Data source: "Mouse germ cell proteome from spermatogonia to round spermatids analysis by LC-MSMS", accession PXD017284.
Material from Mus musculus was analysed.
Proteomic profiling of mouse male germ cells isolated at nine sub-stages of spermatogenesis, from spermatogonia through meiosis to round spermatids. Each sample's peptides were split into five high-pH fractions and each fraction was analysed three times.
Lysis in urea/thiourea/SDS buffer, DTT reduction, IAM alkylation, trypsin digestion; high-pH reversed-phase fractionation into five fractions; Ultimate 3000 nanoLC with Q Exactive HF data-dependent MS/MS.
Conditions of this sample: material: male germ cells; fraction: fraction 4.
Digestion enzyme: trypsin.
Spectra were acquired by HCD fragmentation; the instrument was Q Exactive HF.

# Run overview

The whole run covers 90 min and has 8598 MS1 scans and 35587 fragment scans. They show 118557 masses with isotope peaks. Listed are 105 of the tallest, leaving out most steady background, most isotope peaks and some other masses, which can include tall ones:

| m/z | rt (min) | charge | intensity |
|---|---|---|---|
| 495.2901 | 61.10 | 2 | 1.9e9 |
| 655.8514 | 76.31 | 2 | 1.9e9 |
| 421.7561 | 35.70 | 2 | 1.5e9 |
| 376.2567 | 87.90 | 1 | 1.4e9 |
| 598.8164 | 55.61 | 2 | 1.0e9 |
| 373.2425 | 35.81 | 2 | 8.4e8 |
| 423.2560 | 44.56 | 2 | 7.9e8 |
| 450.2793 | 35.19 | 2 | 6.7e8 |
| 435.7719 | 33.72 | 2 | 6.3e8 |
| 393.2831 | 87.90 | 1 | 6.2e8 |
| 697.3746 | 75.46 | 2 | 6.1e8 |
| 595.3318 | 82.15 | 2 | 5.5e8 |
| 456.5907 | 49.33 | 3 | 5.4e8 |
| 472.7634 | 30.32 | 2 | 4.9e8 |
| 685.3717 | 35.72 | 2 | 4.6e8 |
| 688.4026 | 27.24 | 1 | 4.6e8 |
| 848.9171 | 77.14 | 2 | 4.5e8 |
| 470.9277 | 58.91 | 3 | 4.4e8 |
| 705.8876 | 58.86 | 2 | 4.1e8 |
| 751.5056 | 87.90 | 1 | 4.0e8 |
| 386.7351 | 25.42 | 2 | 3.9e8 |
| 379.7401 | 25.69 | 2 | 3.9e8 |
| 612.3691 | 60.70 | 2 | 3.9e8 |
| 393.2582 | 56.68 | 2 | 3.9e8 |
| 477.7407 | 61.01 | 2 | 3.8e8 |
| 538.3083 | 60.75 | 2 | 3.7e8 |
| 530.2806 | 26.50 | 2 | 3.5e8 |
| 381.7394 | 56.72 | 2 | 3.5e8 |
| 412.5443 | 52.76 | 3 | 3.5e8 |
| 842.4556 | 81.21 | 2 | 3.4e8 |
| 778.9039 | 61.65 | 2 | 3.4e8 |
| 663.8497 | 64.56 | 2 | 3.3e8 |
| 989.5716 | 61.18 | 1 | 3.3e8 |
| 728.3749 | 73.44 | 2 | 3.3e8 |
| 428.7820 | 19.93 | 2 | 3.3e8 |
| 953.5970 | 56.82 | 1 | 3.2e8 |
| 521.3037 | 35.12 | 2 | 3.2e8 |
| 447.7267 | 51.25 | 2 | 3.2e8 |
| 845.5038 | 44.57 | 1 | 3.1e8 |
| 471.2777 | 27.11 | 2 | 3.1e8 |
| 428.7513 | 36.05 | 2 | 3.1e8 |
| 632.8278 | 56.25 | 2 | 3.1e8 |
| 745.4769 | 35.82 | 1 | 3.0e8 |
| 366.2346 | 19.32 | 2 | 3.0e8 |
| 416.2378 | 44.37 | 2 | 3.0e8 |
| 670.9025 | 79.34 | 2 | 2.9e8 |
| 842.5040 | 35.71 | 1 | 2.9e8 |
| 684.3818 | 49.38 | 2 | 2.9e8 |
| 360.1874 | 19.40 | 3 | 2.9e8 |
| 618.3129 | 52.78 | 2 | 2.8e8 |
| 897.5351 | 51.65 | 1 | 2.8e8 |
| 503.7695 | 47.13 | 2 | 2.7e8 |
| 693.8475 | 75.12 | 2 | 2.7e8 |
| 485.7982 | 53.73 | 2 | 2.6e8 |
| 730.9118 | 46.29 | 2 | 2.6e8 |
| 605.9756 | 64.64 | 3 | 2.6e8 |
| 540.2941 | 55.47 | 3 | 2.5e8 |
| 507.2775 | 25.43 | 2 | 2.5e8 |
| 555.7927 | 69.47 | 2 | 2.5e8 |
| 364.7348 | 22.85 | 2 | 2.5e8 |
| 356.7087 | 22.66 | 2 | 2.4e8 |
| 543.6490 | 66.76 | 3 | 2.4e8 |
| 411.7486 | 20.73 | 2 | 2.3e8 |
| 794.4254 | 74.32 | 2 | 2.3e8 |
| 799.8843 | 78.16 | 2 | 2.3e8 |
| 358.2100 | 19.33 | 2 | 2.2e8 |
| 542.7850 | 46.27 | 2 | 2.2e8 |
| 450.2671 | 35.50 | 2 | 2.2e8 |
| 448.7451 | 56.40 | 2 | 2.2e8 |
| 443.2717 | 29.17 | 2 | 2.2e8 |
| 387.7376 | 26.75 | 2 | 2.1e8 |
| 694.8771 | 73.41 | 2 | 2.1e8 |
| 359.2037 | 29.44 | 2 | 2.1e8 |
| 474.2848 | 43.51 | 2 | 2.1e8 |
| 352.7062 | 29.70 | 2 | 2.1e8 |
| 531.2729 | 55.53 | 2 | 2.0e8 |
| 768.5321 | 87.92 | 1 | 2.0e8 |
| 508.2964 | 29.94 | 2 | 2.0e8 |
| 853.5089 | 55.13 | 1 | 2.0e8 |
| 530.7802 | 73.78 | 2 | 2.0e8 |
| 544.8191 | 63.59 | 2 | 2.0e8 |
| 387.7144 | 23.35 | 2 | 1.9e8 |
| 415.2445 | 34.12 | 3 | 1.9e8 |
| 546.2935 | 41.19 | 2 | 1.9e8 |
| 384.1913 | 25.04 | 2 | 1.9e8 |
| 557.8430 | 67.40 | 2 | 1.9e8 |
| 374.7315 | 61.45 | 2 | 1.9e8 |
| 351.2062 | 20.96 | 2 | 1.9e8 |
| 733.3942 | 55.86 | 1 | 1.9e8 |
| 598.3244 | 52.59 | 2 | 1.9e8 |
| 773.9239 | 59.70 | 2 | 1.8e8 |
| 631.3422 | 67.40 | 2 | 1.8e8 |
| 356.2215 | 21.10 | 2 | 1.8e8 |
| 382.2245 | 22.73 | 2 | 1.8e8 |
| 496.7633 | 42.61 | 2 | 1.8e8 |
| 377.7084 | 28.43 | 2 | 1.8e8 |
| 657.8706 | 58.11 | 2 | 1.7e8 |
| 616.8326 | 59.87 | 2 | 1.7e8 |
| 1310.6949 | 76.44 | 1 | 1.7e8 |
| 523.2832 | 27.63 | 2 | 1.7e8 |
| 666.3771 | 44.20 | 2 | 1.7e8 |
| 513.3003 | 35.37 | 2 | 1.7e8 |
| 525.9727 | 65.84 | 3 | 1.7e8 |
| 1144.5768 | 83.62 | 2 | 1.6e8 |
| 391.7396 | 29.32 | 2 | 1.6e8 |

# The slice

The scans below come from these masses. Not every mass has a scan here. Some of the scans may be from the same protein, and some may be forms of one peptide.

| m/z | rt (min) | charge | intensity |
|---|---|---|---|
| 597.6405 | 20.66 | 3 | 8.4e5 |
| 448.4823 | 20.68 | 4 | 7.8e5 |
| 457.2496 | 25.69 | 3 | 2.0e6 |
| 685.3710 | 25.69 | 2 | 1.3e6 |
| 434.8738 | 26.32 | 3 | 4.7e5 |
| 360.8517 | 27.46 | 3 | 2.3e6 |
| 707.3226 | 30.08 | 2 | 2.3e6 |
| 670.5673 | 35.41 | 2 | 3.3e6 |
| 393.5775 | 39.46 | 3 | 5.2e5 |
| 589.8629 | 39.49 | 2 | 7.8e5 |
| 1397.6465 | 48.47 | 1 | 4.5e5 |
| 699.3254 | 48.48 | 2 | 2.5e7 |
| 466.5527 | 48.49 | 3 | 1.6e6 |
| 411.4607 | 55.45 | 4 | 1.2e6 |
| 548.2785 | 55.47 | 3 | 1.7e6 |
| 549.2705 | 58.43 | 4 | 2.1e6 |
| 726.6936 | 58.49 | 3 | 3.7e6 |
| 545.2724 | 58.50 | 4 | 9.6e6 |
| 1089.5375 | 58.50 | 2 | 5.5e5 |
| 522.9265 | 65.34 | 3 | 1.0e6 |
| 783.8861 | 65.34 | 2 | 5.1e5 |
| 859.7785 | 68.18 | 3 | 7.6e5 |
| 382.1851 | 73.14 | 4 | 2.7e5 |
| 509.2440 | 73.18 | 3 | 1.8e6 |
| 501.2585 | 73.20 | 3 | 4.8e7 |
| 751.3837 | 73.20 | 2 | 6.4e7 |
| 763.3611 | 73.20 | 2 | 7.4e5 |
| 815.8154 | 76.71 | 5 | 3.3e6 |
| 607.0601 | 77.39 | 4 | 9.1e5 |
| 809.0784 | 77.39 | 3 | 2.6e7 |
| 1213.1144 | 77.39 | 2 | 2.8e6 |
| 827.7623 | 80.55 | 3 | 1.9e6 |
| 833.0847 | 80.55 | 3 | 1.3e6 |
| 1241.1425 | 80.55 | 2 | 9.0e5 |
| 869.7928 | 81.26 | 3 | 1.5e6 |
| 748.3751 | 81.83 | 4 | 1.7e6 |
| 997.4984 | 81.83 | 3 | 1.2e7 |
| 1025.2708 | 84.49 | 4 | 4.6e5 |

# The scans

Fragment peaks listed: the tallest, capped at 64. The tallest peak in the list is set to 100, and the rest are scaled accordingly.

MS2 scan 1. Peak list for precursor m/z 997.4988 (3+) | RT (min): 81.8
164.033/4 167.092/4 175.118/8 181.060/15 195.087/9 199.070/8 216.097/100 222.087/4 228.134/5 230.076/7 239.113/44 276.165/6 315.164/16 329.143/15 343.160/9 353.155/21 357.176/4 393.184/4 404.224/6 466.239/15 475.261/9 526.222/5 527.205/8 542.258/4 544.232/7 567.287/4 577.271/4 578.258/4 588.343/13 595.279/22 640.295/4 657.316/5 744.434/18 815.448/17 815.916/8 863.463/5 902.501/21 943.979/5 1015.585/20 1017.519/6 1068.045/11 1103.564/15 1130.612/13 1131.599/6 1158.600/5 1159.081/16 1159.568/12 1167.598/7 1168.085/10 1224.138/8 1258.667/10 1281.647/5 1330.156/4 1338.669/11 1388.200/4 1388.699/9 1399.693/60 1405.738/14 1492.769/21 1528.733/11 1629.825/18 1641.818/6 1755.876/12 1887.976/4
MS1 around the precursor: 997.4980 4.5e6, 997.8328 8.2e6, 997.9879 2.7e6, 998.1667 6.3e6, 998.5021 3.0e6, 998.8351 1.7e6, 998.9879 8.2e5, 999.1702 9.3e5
Suggested sequence: SQVNDLQATFSGIHSFQDLSAGVLAQTR - 99%
Source protein: Perilipin-3 (Plin3, Q9DBG5)
What each peak is:
  175.118 y1
  276.165 y2
  404.224 y3
  475.261 y4
  588.343 y5
  744.434 y7
  902.501 y9
  1015.585 y10
  1130.612 y11
  1258.667 y12
  1405.738 y13
  1492.769 y14
  1629.825 y15
  943.979 y18 2+
  1017.519 y19 2+
  1068.045 y20 2+
  1103.564 y21 2+
  1167.598 y22 2+
  1224.138 y23 2+
  1281.647 y24 2+
  1338.669 y25 2+
  1388.200 y26 2+
  216.097 b2
  315.164 b3
  544.232 b5
  657.316 b6
  1388.699 y13-NH3
  1159.081 y22-NH3 2+
  1330.156 y25-NH3 2+
  199.070 b2-NH3
  526.222 b5-H2O
  527.205 b5-NH3
  640.295 b6-NH3
  1399.693 b27-H2O 2+
  228.134 internal QV
  230.076 internal ND
  329.143 internal VND
  343.160 internal NDL
  357.176 internal DLQ
Looks chimeric with: THNLEPYFESFINNLR [z=2] - b2 239.113, b3 353.155, b4 466.239, b5 595.279, y12 1528.733, y13 1641.818

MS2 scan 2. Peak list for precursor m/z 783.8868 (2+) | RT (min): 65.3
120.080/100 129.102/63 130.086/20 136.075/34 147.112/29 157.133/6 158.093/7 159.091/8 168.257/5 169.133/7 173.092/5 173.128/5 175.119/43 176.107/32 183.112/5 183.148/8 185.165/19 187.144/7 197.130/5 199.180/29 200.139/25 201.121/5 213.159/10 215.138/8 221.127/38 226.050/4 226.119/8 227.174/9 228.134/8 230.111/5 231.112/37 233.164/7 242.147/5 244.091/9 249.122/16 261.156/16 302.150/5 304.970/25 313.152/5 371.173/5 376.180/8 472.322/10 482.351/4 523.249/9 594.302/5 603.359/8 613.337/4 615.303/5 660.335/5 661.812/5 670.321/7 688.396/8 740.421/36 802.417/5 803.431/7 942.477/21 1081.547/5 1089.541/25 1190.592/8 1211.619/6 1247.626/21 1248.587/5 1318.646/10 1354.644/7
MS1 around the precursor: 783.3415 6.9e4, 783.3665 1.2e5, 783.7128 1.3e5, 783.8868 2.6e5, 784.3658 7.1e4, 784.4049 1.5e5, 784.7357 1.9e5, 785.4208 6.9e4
Suggested sequence: FTAGTFSDHMALLR - 99%
Source protein: 3'-5' RNA helicase YTHDC2 (Ythdc2, B2RR83)
What each peak is:
  175.119 y1
  472.322 y4
  603.359 y5
  740.421 y6
  942.477 y8
  1089.541 y9
  1190.592 y10
  1247.626 y11
  1318.646 y12
  249.122 b2
  158.093 y1-NH3
  615.303 y11-H2O 2+
  231.112 b2-H2O
  302.150 b3-H2O
  221.127 a2
  173.092 internal TA
  199.180 internal LL-CO
  227.174 internal LL
  230.111 internal TAG
  120.080 immonium F

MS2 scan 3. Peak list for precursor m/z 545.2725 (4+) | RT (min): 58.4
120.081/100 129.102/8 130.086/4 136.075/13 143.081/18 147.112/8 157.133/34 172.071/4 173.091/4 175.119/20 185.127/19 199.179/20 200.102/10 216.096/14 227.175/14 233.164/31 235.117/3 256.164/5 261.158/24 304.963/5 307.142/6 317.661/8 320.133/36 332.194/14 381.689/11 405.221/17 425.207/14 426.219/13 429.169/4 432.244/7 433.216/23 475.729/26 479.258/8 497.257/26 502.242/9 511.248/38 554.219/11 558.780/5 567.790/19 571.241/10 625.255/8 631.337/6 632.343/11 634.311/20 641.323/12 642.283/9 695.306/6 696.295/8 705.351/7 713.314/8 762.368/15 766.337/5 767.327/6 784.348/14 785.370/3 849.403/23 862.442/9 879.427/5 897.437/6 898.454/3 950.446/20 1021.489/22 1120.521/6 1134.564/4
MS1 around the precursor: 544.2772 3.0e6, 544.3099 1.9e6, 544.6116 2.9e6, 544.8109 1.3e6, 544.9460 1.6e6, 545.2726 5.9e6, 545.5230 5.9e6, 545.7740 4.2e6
Suggested sequence: AAGAGNEAAALFLATSGAHANHR - 99%
Source protein: Rabankyrin-5 (Ankfy1, Q810B6)
What each peak is:
  175.119 y1
  426.219 y3
  497.257 y4
  634.311 y5
  317.661 y5 2+
  705.351 y6
  762.368 y7
  381.689 y7 2+
  849.403 y8
  425.207 y8 2+
  950.446 y9
  475.729 y9 2+
  1021.489 y10
  511.248 y10 2+
  1134.564 y11
  567.790 y11 2+
  641.323 y12 2+
  143.081 b2
  200.102 b3
  571.241 b7
  642.283 b8
  713.314 b9
  784.348 b10
  897.437 b11
  502.242 y10-H2O 2+
  558.780 y11-H2O 2+
  554.219 b7-NH3
  625.255 b8-NH3
  695.306 b9-H2O
  696.295 b9-NH3
  766.337 b10-H2O
  767.327 b10-NH3
  879.427 b11-H2O
  157.133 internal AL-CO
  172.071 internal GN
  173.091 internal AT
  185.127 internal AL
  216.096 internal SGA
  233.164 internal LF-CO
  256.164 internal AAL
  261.158 internal LF
  332.194 internal ALF
  120.081 immonium F

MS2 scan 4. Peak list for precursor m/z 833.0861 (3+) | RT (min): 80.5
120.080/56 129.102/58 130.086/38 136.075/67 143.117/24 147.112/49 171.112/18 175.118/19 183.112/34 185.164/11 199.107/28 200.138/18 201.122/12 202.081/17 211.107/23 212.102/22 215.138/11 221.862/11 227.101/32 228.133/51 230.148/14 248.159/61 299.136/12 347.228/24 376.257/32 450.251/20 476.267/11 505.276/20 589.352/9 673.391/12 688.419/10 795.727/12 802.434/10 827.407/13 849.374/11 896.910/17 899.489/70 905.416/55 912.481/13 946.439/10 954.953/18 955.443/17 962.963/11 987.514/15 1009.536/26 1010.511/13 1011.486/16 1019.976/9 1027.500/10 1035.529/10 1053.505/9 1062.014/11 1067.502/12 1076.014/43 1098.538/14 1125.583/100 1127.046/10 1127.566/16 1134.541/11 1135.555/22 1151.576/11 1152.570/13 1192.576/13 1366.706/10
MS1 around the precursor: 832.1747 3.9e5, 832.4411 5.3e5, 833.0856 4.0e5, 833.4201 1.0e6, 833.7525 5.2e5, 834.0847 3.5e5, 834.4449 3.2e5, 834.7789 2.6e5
Suggested sequence: LNSNTQVVLLSATMPSDVLEVTK, carrying a calcium ion in place of two protons (+37.947 Da) at an undetermined site - 40% or something unlisted - 60%
Source protein: Eukaryotic initiation factor 4A-I (Eif4a1, P60843), if the peptide is right
What each peak is:
  147.112 y1
  248.159 y2
  347.228 y3
  476.267 y4
  589.352 y5
  688.419 y6
  1135.555 y21 2+
  1192.576 y22 2+
  228.133 b2
  129.102 y1-H2O
  130.086 y1-NH3
  230.148 y2-H2O
  1127.046 y21-NH3 2+
  211.107 b2-NH3
  200.138 a2
  827.407 prec-NH3 3+

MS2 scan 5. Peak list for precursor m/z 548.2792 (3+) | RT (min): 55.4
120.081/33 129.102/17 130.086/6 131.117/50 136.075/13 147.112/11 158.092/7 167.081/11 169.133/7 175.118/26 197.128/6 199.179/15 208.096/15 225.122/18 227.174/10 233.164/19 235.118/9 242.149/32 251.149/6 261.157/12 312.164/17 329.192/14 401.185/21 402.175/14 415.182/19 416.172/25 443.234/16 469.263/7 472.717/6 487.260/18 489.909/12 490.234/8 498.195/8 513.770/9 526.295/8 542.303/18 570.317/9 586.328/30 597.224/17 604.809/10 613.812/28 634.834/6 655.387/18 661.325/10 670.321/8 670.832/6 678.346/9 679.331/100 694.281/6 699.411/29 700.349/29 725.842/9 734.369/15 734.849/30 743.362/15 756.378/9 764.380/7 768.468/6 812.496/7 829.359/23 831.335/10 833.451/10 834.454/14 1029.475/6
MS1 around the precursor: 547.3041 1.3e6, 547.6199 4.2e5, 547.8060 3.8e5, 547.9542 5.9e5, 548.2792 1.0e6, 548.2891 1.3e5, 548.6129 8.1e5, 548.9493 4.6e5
Suggested sequence: LQMEAPHIIVGTPGR and an aluminium ion in place of three protons (+23.958 Da), position not fixed by the fragments - 90%
Source protein: Eukaryotic initiation factor 4A-I (Eif4a1, P60843)
What each peak is:
  175.118 y1
  329.192 y3
  487.260 y5
  586.328 y6
  699.411 y7
  812.496 y8
  242.149 b2
  597.224 b5
  694.281 b6
  831.335 b7
  416.172 b7 2+
  472.717 b8 2+
  158.092 y1-NH3
  312.164 y3-NH3
  225.122 b2-NH3

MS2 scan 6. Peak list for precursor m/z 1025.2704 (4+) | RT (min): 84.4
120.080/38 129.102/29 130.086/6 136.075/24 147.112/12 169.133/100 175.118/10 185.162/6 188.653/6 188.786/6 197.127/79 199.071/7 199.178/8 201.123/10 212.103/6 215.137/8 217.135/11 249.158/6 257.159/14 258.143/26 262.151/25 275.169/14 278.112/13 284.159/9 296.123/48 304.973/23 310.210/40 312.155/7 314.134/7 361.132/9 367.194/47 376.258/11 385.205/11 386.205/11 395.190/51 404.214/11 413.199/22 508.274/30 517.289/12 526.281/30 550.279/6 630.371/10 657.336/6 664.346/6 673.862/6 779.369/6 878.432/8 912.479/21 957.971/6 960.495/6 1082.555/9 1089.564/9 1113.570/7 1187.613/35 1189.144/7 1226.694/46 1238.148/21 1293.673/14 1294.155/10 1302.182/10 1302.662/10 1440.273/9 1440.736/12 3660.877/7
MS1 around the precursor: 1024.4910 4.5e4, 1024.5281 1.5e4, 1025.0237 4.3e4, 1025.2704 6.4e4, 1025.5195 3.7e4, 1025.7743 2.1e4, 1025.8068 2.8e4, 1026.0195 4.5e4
Suggested sequence: ESPVLMSSADSIYLQTPLHMAIAYNHPDVVSVILEQK with an M+2 precursor - 90%
Source protein: Rabankyrin-5 (Ankfy1, Q810B6)
What each peak is:
  147.112 y1
  275.169 y2
  404.214 y3
  517.289 y4
  630.371 y5
  1226.694 y11
  1082.555 y19 2+
  1187.613 y21 2+
  1238.148 y22 2+
  1302.182 y23 2+
  1440.273 y25 2+
  960.495 y25 3+
  314.134 b3
  413.199 b4
  526.281 b5
  657.336 b6
  129.102 y1-H2O
  130.086 y1-NH3
  257.159 y2-H2O
  258.143 y2-NH3
  386.205 y3-H2O
  673.862 y12-NH3 2+
  1293.673 y23-NH3 2+
  199.071 b2-H2O
  296.123 b3-H2O
  395.190 b4-H2O
  508.274 b5-H2O
  385.205 a4
  169.133 internal PV-CO
  197.127 internal PV
  201.123 internal SI
  278.112 internal YN
  284.159 internal SPV
  310.210 internal PVL
  312.155 internal PDV
  361.132 internal SSAD
  550.279 internal PLHMA
  136.075 immonium Y

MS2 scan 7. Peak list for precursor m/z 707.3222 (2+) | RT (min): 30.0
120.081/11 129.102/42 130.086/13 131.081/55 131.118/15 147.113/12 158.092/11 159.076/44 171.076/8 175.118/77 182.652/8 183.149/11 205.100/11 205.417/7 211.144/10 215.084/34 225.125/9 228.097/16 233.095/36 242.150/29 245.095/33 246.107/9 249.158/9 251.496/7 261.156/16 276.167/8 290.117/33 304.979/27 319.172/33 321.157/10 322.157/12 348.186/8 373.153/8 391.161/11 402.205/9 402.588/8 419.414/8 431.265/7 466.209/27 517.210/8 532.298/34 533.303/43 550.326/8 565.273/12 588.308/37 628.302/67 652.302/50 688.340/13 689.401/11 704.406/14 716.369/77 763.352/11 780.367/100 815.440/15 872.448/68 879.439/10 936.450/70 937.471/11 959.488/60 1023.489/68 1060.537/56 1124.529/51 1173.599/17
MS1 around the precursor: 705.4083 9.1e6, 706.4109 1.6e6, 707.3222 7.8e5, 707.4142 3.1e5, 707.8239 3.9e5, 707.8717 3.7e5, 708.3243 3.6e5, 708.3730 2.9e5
Suggested sequence: SAMTSGVQSVM(+15.99)GSR - 99%
Source protein: Perilipin-3 (Plin3, Q9DBG5)
What each peak is:
  175.118 y1
  319.172 y3
  466.209 y4
  565.273 y5
  652.302 y6
  780.367 y7
  879.439 y8
  936.450 y9
  1023.489 y10
  1124.529 y11
  628.302 y12 2+
  159.076 b2
  290.117 b3
  391.161 b4
  158.092 y1-NH3
  588.308 y6-CH4SO
  716.369 y7-CH4SO
  763.352 y7-NH3
  815.440 y8-CH4SO
  959.488 y10-CH4SO
  1060.537 y11-CH4SO
  373.153 b4-H2O
  517.210 b6-H2O
  131.081 a2
  205.100 internal MT-CO
  215.084 internal MT-H2O
  228.097 internal TSG-H2O
  233.095 internal MT
  246.107 internal TSG

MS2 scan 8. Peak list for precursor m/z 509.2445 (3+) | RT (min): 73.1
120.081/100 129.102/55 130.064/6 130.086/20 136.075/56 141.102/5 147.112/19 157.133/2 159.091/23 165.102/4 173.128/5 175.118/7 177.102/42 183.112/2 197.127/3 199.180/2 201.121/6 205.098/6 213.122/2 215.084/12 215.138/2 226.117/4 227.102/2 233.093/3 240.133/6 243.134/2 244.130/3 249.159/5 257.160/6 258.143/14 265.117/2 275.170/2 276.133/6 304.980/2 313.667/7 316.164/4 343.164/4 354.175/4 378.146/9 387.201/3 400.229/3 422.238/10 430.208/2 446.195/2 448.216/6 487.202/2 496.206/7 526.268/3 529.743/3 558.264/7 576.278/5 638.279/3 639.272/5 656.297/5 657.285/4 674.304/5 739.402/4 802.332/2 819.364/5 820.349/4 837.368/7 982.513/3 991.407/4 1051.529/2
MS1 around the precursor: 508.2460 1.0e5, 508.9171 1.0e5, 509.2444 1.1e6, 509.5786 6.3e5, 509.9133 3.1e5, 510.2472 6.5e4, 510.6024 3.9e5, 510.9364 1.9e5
Suggested sequence: GFKDQIYDIFQK plus an aluminium ion in place of three protons (+23.958 Da), site not determined - 90%
Source protein: Eukaryotic initiation factor 4A-I (Eif4a1, P60843)
What each peak is:
  147.112 y1
  275.170 y2
  422.238 y3
  674.304 y5
  837.368 y6
  205.098 b2
  448.216 b4
  576.278 b5
  991.407 b8
  496.206 b8 2+
  129.102 y1-H2O
  130.086 y1-NH3
  257.160 y2-H2O
  258.143 y2-NH3
  656.297 y5-H2O
  657.285 y5-NH3
  819.364 y6-H2O
  820.349 y6-NH3
  316.164 b3-NH3
  430.208 b4-H2O
  558.264 b5-H2O
  487.202 b8-H2O 2+
  177.102 a2
  244.130 internal KD
  276.133 internal FQ
  120.081 immonium F
  136.075 immonium Y

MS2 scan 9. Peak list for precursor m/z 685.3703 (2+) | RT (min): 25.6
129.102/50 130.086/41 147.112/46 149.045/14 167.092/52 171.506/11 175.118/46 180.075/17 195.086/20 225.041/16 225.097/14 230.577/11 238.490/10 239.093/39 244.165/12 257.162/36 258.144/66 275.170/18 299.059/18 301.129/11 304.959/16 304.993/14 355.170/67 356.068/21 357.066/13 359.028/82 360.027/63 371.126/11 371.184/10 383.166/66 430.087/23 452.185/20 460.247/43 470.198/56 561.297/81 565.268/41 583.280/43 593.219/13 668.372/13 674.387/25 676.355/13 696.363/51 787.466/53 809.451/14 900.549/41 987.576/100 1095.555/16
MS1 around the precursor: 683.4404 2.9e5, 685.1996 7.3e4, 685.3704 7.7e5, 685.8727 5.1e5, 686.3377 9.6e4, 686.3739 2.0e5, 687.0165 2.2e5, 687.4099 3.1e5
Suggested sequence: STGHSILITGQQK - 99%
Source protein: Zinc finger MYM-type protein 5 (Zmym5, Q3U2E2)
What each peak is:
  147.112 y1
  275.170 y2
  460.247 y4
  561.297 y5
  674.387 y6
  787.466 y7
  900.549 y8
  987.576 y9
  383.166 b4
  470.198 b5
  583.280 b6
  696.363 b7
  809.451 b8
  129.102 y1-H2O
  130.086 y1-NH3
  257.162 y2-H2O
  258.144 y2-NH3
  452.185 b5-H2O
  565.268 b6-H2O
  355.170 a4
  668.372 a7
  167.092 internal GH-CO
  195.086 internal GH
  225.097 internal HS

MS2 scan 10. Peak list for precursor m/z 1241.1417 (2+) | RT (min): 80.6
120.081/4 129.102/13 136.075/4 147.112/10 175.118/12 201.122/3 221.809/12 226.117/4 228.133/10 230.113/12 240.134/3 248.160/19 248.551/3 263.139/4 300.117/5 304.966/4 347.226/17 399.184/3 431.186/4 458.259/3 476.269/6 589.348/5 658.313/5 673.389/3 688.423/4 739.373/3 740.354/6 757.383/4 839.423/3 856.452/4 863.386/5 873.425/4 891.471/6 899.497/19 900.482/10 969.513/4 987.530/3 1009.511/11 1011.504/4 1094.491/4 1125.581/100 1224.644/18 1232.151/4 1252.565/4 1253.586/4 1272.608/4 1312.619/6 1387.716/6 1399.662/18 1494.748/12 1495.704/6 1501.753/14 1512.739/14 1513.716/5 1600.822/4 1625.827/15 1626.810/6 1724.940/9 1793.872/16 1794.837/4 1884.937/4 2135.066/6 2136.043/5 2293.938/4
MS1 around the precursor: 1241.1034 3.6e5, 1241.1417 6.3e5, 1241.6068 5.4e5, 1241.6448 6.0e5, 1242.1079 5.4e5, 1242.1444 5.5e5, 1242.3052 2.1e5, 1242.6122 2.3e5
Suggested sequence: LNSNTQVVLLSATMPSDVLEVTK and a sodium ion in place of a proton (+21.982 Da), position not fixed by the fragments - 90%
Source protein: Eukaryotic initiation factor 4A-I (Eif4a1, P60843)
What each peak is:
  147.112 y1
  248.160 y2
  347.226 y3
  476.269 y4
  589.348 y5
  688.423 y6
  1009.511 y9
  1312.619 y12
  1399.662 y13
  1512.739 y14
  1625.827 y15
  1724.940 y16
  228.133 b2
  658.313 b6
  757.383 b7
  856.452 b8
  1793.872 b17
  2135.066 b20
  129.102 y1-H2O
  458.259 y4-H2O
  1494.748 y14-H2O
  1495.704 y14-NH3
  739.373 b7-H2O
  740.354 b7-NH3
  839.423 b8-NH3
  1232.151 prec-H2O 2+
  431.186 internal SNTQ

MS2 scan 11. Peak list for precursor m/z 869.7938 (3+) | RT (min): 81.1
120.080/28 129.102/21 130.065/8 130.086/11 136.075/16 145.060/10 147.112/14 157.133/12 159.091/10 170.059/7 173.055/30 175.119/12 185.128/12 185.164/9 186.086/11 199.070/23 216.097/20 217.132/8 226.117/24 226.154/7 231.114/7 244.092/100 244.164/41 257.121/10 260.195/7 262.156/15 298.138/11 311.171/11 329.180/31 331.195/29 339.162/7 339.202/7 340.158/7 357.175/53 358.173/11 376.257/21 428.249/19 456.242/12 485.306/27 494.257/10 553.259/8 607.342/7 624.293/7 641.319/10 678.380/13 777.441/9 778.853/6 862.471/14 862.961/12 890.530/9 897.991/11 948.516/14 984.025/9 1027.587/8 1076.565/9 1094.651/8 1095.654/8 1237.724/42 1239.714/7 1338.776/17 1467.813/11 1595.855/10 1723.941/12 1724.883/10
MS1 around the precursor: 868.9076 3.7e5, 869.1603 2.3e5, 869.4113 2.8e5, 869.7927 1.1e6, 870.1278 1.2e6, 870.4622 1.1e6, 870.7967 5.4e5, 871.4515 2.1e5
Suggested sequence: N(+0.98)GALVNAATAGAQETPLHLVALYSPK - 95%
Source protein: Rabankyrin-5 (Ankfy1, Q810B6)
What each peak is:
  147.112 y1
  244.164 y2
  331.195 y3
  494.257 y4
  607.342 y5
  678.380 y6
  777.441 y7
  890.530 y8
  1027.587 y9
  1237.724 y11
  1338.776 y12
  1467.813 y13
  1595.855 y14
  1723.941 y16
  862.471 y16 2+
  897.991 y17 2+
  948.516 y18 2+
  984.025 y19 2+
  1076.565 y21 2+
  173.055 b2
  244.092 b3
  357.175 b4
  456.242 b5
  641.319 b7
  129.102 y1-H2O
  130.086 y1-NH3
  226.154 y2-H2O
  339.162 b4-H2O
  553.259 b6-NH3
  624.293 b7-NH3
  145.060 a2
  216.097 a3
  329.180 a4
  428.249 a5
  157.133 internal AL-CO
  185.128 internal AL
  186.086 internal NA
  257.121 internal NAA
  136.075 immonium Y

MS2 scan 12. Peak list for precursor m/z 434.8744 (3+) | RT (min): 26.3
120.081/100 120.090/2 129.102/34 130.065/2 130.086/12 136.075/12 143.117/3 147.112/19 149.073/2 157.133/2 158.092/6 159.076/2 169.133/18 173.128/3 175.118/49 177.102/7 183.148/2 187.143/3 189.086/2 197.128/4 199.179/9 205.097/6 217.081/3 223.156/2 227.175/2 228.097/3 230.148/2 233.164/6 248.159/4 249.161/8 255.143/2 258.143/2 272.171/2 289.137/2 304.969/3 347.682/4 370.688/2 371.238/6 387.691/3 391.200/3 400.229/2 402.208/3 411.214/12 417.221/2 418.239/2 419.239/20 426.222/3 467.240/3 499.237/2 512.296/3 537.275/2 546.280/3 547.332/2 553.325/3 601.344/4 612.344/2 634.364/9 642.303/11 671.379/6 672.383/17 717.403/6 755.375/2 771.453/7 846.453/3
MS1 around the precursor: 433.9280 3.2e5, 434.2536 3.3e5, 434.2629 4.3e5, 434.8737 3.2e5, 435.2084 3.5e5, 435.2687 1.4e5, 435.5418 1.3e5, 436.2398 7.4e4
Suggested sequence: FGTSEM(+15.99)SKPFR - 99%
Source protein: E3 SUMO-protein ligase RanBP2 (Ranbp2, Q9ERU9)
What each peak is:
  175.118 y1
  419.239 y3
  547.332 y4
  634.364 y5
  391.200 y6 2+
  499.237 y8 2+
  205.097 b2
  158.092 y1-NH3
  402.208 y3-NH3
  717.403 y6-CH4SO
  467.240 y8-CH4SO 2+
  177.102 a2
  159.076 internal GT
  189.086 internal TS
  217.081 internal SE
  120.081 immonium F

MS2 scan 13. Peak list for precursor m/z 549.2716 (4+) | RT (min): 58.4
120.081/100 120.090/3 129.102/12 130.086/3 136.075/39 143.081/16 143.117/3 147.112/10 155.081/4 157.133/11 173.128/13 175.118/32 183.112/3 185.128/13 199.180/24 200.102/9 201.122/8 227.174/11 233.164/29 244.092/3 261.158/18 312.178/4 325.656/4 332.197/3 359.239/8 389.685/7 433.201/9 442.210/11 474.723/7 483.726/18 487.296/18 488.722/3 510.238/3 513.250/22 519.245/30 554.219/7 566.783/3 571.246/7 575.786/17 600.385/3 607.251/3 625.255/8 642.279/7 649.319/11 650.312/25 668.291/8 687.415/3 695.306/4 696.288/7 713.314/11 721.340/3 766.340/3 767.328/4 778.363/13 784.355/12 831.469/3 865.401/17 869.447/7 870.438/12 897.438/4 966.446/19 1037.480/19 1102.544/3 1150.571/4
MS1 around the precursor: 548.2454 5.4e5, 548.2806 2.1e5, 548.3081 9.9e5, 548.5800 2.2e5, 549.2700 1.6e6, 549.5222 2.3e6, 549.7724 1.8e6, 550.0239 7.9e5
Against scan 3, the neutral mass is about 16.00 Da heavier. The peaks in common include that scan's b2, b3, b7, b8, b9, b10, b11 and y1. Shifted by that mass, divided by the ion's charge: that scan's y4 to 513.250, y5 to 650.312, y5 2+ to 325.656, y6 to 721.340, y7 to 778.363.
Suggested sequence: AAGAGNEAAALFLATSGAHANH(+15.99)R - 60% or something unlisted - 40%
Source protein: Rabankyrin-5 (Ankfy1, Q810B6), if the peptide is right
What each peak is:
  175.118 y1
  513.250 y4
  650.312 y5
  325.656 y5 2+
  721.340 y6
  778.363 y7
  389.685 y7 2+
  865.401 y8
  433.201 y8 2+
  966.446 y9
  483.726 y9 2+
  1037.480 y10
  519.245 y10 2+
  1150.571 y11
  575.786 y11 2+
  649.319 y12 2+
  143.081 b2
  200.102 b3
  442.210 b6
  571.246 b7
  642.279 b8
  713.314 b9
  784.355 b10
  897.438 b11
  474.723 y9-H2O 2+
  510.238 y10-H2O 2+
  566.783 y11-H2O 2+
  554.219 b7-NH3
  625.255 b8-NH3
  695.306 b9-H2O
  696.288 b9-NH3
  766.340 b10-H2O
  767.328 b10-NH3
  869.447 a11
  157.133 internal AL-CO
  185.128 internal AL
  233.164 internal LF-CO
  244.092 internal NE
  261.158 internal LF
  332.197 internal ALF
  120.081 immonium F

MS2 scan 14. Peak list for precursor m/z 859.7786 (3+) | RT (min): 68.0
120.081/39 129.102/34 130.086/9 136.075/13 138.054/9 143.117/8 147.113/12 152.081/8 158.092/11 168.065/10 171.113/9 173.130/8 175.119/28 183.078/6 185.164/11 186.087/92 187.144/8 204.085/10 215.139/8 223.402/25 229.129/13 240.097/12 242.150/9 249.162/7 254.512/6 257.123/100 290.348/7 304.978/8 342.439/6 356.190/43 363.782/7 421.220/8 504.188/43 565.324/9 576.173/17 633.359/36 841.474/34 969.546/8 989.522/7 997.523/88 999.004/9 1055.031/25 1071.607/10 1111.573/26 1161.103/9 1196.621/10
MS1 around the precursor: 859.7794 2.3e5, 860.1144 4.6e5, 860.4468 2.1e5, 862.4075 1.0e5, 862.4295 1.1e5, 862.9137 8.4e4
Suggested sequence: NAAVIDPLQFHMGVDRPGVTNVAR - 90%
Source protein: Ribosomal protein S6 kinase alpha-5 (Rps6ka5, Q8C050)
What each peak is:
  175.119 y1
  969.546 y9
  997.523 y18 2+
  1055.031 y19 2+
  1111.573 y20 2+
  1161.103 y21 2+
  1196.621 y22 2+
  186.087 b2
  257.123 b3
  356.190 b4
  240.097 b3-NH3
  158.092 a2
  229.129 a3
  143.117 internal AV-CO
  171.113 internal AV
  242.150 internal LQ
  120.081 immonium F

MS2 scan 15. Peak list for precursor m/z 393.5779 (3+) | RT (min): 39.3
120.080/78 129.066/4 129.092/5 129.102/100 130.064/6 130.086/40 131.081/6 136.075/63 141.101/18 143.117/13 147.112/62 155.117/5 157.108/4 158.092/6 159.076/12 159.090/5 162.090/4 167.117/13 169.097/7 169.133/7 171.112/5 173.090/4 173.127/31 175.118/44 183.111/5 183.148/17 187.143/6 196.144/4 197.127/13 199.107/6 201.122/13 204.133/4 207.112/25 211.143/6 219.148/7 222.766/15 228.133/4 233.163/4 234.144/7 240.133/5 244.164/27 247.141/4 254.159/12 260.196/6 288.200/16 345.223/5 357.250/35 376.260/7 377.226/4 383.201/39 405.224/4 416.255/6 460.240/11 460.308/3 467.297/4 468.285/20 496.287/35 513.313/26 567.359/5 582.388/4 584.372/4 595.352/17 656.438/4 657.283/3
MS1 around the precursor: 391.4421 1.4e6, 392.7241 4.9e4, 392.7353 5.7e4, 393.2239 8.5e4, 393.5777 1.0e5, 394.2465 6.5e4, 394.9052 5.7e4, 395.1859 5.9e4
Suggested sequence: RPEIVVQPLK - 99%
Source protein: MAGUK p55 subfamily member 7 (Mpp7, Q8BVD5)
What each peak is:
  147.112 y1
  260.196 y2
  357.250 y3
  584.372 y5
  254.159 b2
  383.201 b3
  496.287 b4
  595.352 b5
  129.102 y1-H2O
  130.086 y1-NH3
  467.297 y4-H2O
  468.285 y4-NH3
  240.133 b4-NH3 2+
  567.359 a5

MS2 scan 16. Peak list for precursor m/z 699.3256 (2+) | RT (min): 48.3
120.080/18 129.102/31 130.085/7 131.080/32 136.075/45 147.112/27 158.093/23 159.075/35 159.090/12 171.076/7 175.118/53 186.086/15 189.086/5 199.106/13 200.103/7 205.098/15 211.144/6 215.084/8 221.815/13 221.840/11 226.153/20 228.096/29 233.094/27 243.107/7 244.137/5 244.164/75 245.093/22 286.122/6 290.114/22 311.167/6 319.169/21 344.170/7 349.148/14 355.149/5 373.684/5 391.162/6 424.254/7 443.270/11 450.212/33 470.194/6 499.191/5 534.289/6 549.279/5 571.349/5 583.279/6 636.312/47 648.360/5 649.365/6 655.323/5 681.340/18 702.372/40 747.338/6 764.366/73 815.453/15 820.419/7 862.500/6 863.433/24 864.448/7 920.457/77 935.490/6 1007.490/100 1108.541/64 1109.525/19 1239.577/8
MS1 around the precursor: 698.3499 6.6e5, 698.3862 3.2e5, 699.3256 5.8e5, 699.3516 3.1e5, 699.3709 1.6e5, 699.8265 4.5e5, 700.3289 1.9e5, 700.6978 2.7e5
Against scan 7, this peptide measures about 15.99 Da lighter. The peaks in common include scan 7's b2, b3, b4, y1 and y3. Shifted by that mass: that scan's y4 to 450.212, y5 to 549.279, y6 to 636.312, y7 to 764.366, y8 to 863.433.
Suggested sequence: SAMTSGVQSVMGSR - 99%
Source protein: Perilipin-3 (Plin3, Q9DBG5)
What each peak is:
  175.118 y1
  319.169 y3
  450.212 y4
  549.279 y5
  636.312 y6
  764.366 y7
  863.433 y8
  920.457 y9
  1007.490 y10
  1108.541 y11
  1239.577 y12
  159.075 b2
  290.114 b3
  391.162 b4
  158.093 y1-NH3
  244.137 y2-H2O
  747.338 y7-NH3
  373.684 y7-H2O 2+
  131.080 a2
  171.076 internal TS-H2O
  189.086 internal TS
  205.098 internal MT-CO
  215.084 internal MT-H2O
  233.094 internal MT

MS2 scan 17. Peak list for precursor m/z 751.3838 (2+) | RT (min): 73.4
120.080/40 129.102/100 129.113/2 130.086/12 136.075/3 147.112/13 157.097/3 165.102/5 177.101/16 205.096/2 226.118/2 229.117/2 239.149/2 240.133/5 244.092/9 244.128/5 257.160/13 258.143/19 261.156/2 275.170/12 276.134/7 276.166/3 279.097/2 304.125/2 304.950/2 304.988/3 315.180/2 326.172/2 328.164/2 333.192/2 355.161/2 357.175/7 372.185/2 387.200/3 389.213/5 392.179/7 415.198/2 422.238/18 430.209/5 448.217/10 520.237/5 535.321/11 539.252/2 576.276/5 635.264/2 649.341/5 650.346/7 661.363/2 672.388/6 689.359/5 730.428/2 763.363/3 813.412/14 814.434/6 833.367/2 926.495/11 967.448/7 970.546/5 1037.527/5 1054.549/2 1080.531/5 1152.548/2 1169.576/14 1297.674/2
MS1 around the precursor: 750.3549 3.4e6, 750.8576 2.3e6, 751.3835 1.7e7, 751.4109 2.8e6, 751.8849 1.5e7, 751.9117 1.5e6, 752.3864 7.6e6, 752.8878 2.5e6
Relative to scan 8, this peptide measures about 23.96 Da lighter. Recurring here: that scan's b2, b4, b5, y1, y2 and y3. Moved by the same mass: that scan's b8 to 967.448, y5 to 650.346, y6 to 813.412.
Suggested sequence: GFKDQIYDIFQK - 99%
Source protein: Eukaryotic initiation factor 4A-I (Eif4a1, P60843)
What each peak is:
  147.112 y1
  275.170 y2
  422.238 y3
  535.321 y4
  650.346 y5
  813.412 y6
  926.495 y7
  1054.549 y8
  1169.576 y9
  1297.674 y10
  649.341 y10 2+
  205.096 b2
  333.192 b3
  448.217 b4
  576.276 b5
  689.359 b6
  967.448 b8
  1080.531 b9
  129.102 y1-H2O
  130.086 y1-NH3
  257.160 y2-H2O
  258.143 y2-NH3
  1037.527 y8-NH3
  1152.548 y9-NH3
  315.180 b3-H2O
  430.209 b4-H2O
  177.101 a2
  661.363 a6
  229.117 internal DI
  244.092 internal DQ
  244.128 internal KD
  261.156 internal IF
  276.134 internal FQ
  279.097 internal YD
  357.175 internal DQI
  372.185 internal KDQ
  392.179 internal IYD
  520.237 internal DQIY
  539.252 internal YDIF
  120.080 immonium F
  136.075 immonium Y

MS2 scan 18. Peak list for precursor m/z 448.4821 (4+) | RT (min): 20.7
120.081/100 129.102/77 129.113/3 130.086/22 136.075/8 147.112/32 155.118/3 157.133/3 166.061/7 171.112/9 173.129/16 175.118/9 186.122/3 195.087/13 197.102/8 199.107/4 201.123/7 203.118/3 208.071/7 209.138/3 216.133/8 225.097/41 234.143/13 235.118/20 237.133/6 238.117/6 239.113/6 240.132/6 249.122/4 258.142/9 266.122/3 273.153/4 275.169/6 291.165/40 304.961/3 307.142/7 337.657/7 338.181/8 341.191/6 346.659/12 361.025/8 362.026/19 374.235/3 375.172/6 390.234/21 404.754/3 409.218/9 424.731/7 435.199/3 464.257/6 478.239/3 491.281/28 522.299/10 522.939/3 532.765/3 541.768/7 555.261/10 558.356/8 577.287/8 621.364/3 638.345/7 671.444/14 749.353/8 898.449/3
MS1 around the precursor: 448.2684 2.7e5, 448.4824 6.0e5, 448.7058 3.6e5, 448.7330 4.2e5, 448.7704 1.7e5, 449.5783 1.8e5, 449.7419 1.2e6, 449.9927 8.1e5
Suggested sequence: PTHKPHEAPSAFTVGSK - 99%
Source protein: E3 SUMO-protein ligase RanBP2 (Ranbp2, Q9ERU9)
What each peak is:
  147.112 y1
  234.143 y2
  291.165 y3
  390.234 y4
  491.281 y5
  638.345 y6
  199.107 b2
  464.257 b4
  898.449 b8
  541.768 b10 2+
  577.287 b11 2+
  129.102 y1-H2O
  130.086 y1-NH3
  216.133 y2-H2O
  273.153 y3-H2O
  532.765 b10-H2O 2+
  171.112 a2
  173.129 internal TV-CO
  201.123 internal TV
  235.118 internal PH
  239.113 internal TH
  240.132 internal TVG-H2O
  249.122 internal FT
  258.142 internal TVG
  435.199 internal PHEA
  120.081 immonium F

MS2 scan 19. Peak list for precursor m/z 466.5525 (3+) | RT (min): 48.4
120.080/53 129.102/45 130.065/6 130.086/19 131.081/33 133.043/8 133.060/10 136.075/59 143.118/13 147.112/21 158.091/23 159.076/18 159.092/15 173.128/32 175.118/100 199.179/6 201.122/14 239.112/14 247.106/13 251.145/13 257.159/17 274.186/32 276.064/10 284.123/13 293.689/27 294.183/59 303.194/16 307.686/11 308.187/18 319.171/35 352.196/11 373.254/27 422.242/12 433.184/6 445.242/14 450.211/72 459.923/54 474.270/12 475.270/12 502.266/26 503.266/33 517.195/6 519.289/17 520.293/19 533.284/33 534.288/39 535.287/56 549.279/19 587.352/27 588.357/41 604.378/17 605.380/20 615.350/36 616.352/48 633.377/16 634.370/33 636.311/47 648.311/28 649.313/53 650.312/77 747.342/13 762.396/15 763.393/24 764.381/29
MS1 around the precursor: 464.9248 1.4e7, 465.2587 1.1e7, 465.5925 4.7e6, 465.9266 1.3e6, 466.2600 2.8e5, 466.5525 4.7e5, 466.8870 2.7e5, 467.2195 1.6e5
The same neutral mass as scan 16, in a different charge state and at about the same time. Recurring here: scan 16's b2, y1, y3, y4, y5 and y6.
Suggested sequence: SAMTSGVQSVMGSR - 99%
Source protein: Perilipin-3 (Plin3, Q9DBG5)
What each peak is:
  175.118 y1
  319.171 y3
  450.211 y4
  549.279 y5
  636.311 y6
  159.076 b2
  158.091 y1-NH3
  433.184 y4-NH3
  747.342 y7-NH3
  131.081 a2

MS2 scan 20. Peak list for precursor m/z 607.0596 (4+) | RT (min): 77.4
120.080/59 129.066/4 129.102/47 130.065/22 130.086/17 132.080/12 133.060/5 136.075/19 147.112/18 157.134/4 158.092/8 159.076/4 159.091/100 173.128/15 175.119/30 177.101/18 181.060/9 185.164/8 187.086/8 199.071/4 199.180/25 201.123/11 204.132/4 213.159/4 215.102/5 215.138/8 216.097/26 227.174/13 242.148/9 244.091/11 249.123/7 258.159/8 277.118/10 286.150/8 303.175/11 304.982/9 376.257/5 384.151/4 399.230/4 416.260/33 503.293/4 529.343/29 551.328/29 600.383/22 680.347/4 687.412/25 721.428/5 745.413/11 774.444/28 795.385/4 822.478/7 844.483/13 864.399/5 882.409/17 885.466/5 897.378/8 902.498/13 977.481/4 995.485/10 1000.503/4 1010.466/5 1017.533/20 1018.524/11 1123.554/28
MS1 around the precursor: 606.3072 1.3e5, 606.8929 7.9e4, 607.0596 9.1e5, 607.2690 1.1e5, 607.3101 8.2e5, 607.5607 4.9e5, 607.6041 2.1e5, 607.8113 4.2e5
Suggested sequence: ILNAHMDSLQWVDQSSALLQR - 99%
Source protein: Nuclear pore glycoprotein p62 (Nup62, Q63850)
What each peak is:
  175.119 y1
  303.175 y2
  416.260 y3
  529.343 y4
  600.383 y5
  687.412 y6
  774.444 y7
  902.498 y8
  1017.533 y9
  227.174 b2
  680.347 b6
  795.385 b7
  882.409 b8
  995.485 b9
  1123.554 b10
  158.092 y1-NH3
  286.150 y2-NH3
  399.230 y3-NH3
  885.466 y8-NH3
  1000.503 y9-NH3
  864.399 b8-H2O
  977.481 b9-H2O
  199.180 a2
  159.076 internal SA
  173.128 internal SL-CO
  201.123 internal SL
  215.102 internal VD
  216.097 internal QS
  242.148 internal LQ
  244.091 internal DQ
  159.091 immonium W

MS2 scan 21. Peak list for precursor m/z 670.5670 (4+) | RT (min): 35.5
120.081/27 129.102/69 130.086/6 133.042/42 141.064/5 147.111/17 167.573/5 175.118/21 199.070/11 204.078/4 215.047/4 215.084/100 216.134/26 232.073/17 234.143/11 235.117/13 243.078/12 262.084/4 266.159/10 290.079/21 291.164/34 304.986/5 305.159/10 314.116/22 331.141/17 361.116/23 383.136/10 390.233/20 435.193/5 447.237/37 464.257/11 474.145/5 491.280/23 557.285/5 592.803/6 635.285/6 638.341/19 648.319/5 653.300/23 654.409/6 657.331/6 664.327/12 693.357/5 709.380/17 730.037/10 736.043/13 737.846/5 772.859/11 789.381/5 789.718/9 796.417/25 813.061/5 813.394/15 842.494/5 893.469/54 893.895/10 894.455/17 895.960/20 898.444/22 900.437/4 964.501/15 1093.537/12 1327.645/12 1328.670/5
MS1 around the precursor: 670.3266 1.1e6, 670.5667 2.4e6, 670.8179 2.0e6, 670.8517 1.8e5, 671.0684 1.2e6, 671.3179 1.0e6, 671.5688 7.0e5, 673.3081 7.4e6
Relative to scan 18, the neutral mass is about 888.34 Da heavier. Recurring here: scan 18's y1, y2, y3, y4, y5 and y6.
Suggested sequence: C(+39.99)VAC(+57.02)EASKPTHKPHEAPSAFTVGSK - 75% or something unlisted - 25%
Source protein: E3 SUMO-protein ligase RanBP2 (Ranbp2, Q9ERU9), if the peptide is right
What each peak is:
  147.111 y1
  234.143 y2
  291.164 y3
  390.233 y4
  491.280 y5
  638.341 y6
  709.380 y7
  796.417 y8
  893.469 y9
  447.237 y9 2+
  964.501 y10
  1093.537 y11
  1327.645 y13
  664.327 y13 2+
  895.960 y17 2+
  736.043 y21 3+
  789.381 y22 3+
  813.061 y23 3+
  243.078 b2
  314.116 b3
  474.145 b4
  893.895 b16 2+
  129.102 y1-H2O
  130.086 y1-NH3
  216.134 y2-H2O
  215.084 a2
  204.078 internal AC(+57.02)-CO
  232.073 internal AC(+57.02)
  235.117 internal PH
  262.084 internal C(+57.02)E-CO
  266.159 internal HK
  290.079 internal C(+57.02)E
  331.141 internal VAC(+57.02)
  361.116 internal AC(+57.02)E
  435.193 internal PHEA
  464.257 internal KPTH
  120.081 immonium F
  133.042 immonium C(cam)
  789.718 y22 3+ iso1

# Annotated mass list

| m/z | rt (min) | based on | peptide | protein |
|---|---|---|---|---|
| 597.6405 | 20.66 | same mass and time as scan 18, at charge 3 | PTHKPHEAPSAFTVGSK | Ranbp2 |
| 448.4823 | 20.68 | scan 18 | PTHKPHEAPSAFTVGSK | Ranbp2 |
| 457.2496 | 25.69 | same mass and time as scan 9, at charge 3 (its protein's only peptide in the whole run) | STGHSILITGQQK | Zmym5 (rests on one peptide) |
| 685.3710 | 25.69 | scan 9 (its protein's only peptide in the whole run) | STGHSILITGQQK | Zmym5 (rests on one peptide) |
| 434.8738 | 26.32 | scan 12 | FGTSEM(+15.99)SKPFR | Ranbp2 |
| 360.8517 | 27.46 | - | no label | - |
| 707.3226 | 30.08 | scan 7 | SAMTSGVQSVM(+15.99)GSR | Plin3 |
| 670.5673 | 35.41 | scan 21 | C(+39.99)VAC(+57.02)EASKPTHKPHEAPSAFTVGSK (uncertain) | Ranbp2, if the peptide is right |
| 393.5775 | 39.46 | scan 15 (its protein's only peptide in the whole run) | RPEIVVQPLK | Mpp7 (rests on one peptide) |
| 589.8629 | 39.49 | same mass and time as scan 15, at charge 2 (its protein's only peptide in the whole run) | RPEIVVQPLK | Mpp7 (rests on one peptide) |
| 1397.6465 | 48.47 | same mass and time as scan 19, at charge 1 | SAMTSGVQSVMGSR | Plin3 |
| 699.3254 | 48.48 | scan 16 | SAMTSGVQSVMGSR | Plin3 |
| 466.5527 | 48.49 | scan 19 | SAMTSGVQSVMGSR | Plin3 |
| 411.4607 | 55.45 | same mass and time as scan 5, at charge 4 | LQMEAPHIIVGTPGR with an aluminium ion in place of three protons (+23.958 Da); the site is not settled | Eif4a1 |
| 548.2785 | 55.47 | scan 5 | LQMEAPHIIVGTPGR and an aluminium ion in place of three protons (+23.958 Da), position not fixed by the fragments | Eif4a1 |
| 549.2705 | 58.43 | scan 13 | AAGAGNEAAALFLATSGAHANH(+15.99)R (uncertain) | Ankfy1, if the peptide is right |
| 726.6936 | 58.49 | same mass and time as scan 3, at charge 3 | AAGAGNEAAALFLATSGAHANHR | Ankfy1 |
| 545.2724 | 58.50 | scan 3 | AAGAGNEAAALFLATSGAHANHR | Ankfy1 |
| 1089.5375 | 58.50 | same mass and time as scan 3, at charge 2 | AAGAGNEAAALFLATSGAHANHR | Ankfy1 |
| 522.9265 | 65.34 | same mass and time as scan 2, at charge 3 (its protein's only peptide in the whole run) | FTAGTFSDHMALLR | Ythdc2 (rests on one peptide) |
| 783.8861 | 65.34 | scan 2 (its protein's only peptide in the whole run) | FTAGTFSDHMALLR | Ythdc2 (rests on one peptide) |
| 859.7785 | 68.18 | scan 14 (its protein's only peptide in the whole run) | NAAVIDPLQFHMGVDRPGVTNVAR | Rps6ka5 (rests on one peptide) |
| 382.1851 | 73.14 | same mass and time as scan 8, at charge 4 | GFKDQIYDIFQK with an aluminium ion in place of three protons (+23.958 Da); the site is not settled | Eif4a1 |
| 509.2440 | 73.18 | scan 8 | GFKDQIYDIFQK plus an aluminium ion in place of three protons (+23.958 Da), site not determined | Eif4a1 |
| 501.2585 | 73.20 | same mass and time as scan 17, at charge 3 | GFKDQIYDIFQK | Eif4a1 |
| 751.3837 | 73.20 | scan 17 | GFKDQIYDIFQK | Eif4a1 |
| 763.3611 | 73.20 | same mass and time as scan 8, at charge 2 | GFKDQIYDIFQK and an aluminium ion in place of three protons (+23.958 Da), position not fixed by the fragments | Eif4a1 |
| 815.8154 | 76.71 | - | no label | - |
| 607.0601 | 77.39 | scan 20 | ILNAHMDSLQWVDQSSALLQR | Nup62 |
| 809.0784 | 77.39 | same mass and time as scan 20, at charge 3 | ILNAHMDSLQWVDQSSALLQR | Nup62 |
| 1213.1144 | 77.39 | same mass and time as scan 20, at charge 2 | ILNAHMDSLQWVDQSSALLQR | Nup62 |
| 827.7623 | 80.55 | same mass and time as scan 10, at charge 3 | LNSNTQVVLLSATMPSDVLEVTK + a sodium ion in place of a proton (+21.982 Da) (site open) | Eif4a1 |
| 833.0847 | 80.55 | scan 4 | LNSNTQVVLLSATMPSDVLEVTK with a calcium ion in place of two protons (+37.947 Da) (unlocalised) (only a guess) | Eif4a1, if the peptide is right |
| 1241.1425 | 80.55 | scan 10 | LNSNTQVVLLSATMPSDVLEVTK, carrying a sodium ion in place of a proton (+21.982 Da) at an undetermined site | Eif4a1 |
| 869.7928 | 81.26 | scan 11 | N(+0.98)GALVNAATAGAQETPLHLVALYSPK | Ankfy1 |
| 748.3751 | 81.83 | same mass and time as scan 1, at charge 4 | SQVNDLQATFSGIHSFQDLSAGVLAQTR | Plin3 |
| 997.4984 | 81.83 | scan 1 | SQVNDLQATFSGIHSFQDLSAGVLAQTR | Plin3 |
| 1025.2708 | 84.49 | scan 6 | ESPVLMSSADSIYLQTPLHMAIAYNHPDVVSVILEQK with an M+2 precursor | Ankfy1 |

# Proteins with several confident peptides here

- Scans 1, 7, 16 and 19: 2 peptides of Perilipin-3 (Plin3, Q9DBG5). These scans cover residues 171-184 and 368-395 of its 437 residues.
- Scans 3, 6 and 11: 3 peptides of Rabankyrin-5 (Ankfy1, Q810B6). These scans cover residues 311-336, 465-487 and 530-566 of its 1169 residues. Scan 13 may belong here too.
- Scans 5, 8, 10 and 17: 3 peptides of Eukaryotic initiation factor 4A-I (Eif4a1, P60843). These scans cover residues 147-161 and 191-225 of its 406 residues. Scan 4 may belong here too.
- Scans 12 and 18: 2 peptides of E3 SUMO-protein ligase RanBP2 (Ranbp2, Q9ERU9). These scans cover residues 1538-1548 and 1645-1661 of its 3053 residues. Scan 21 may belong here too.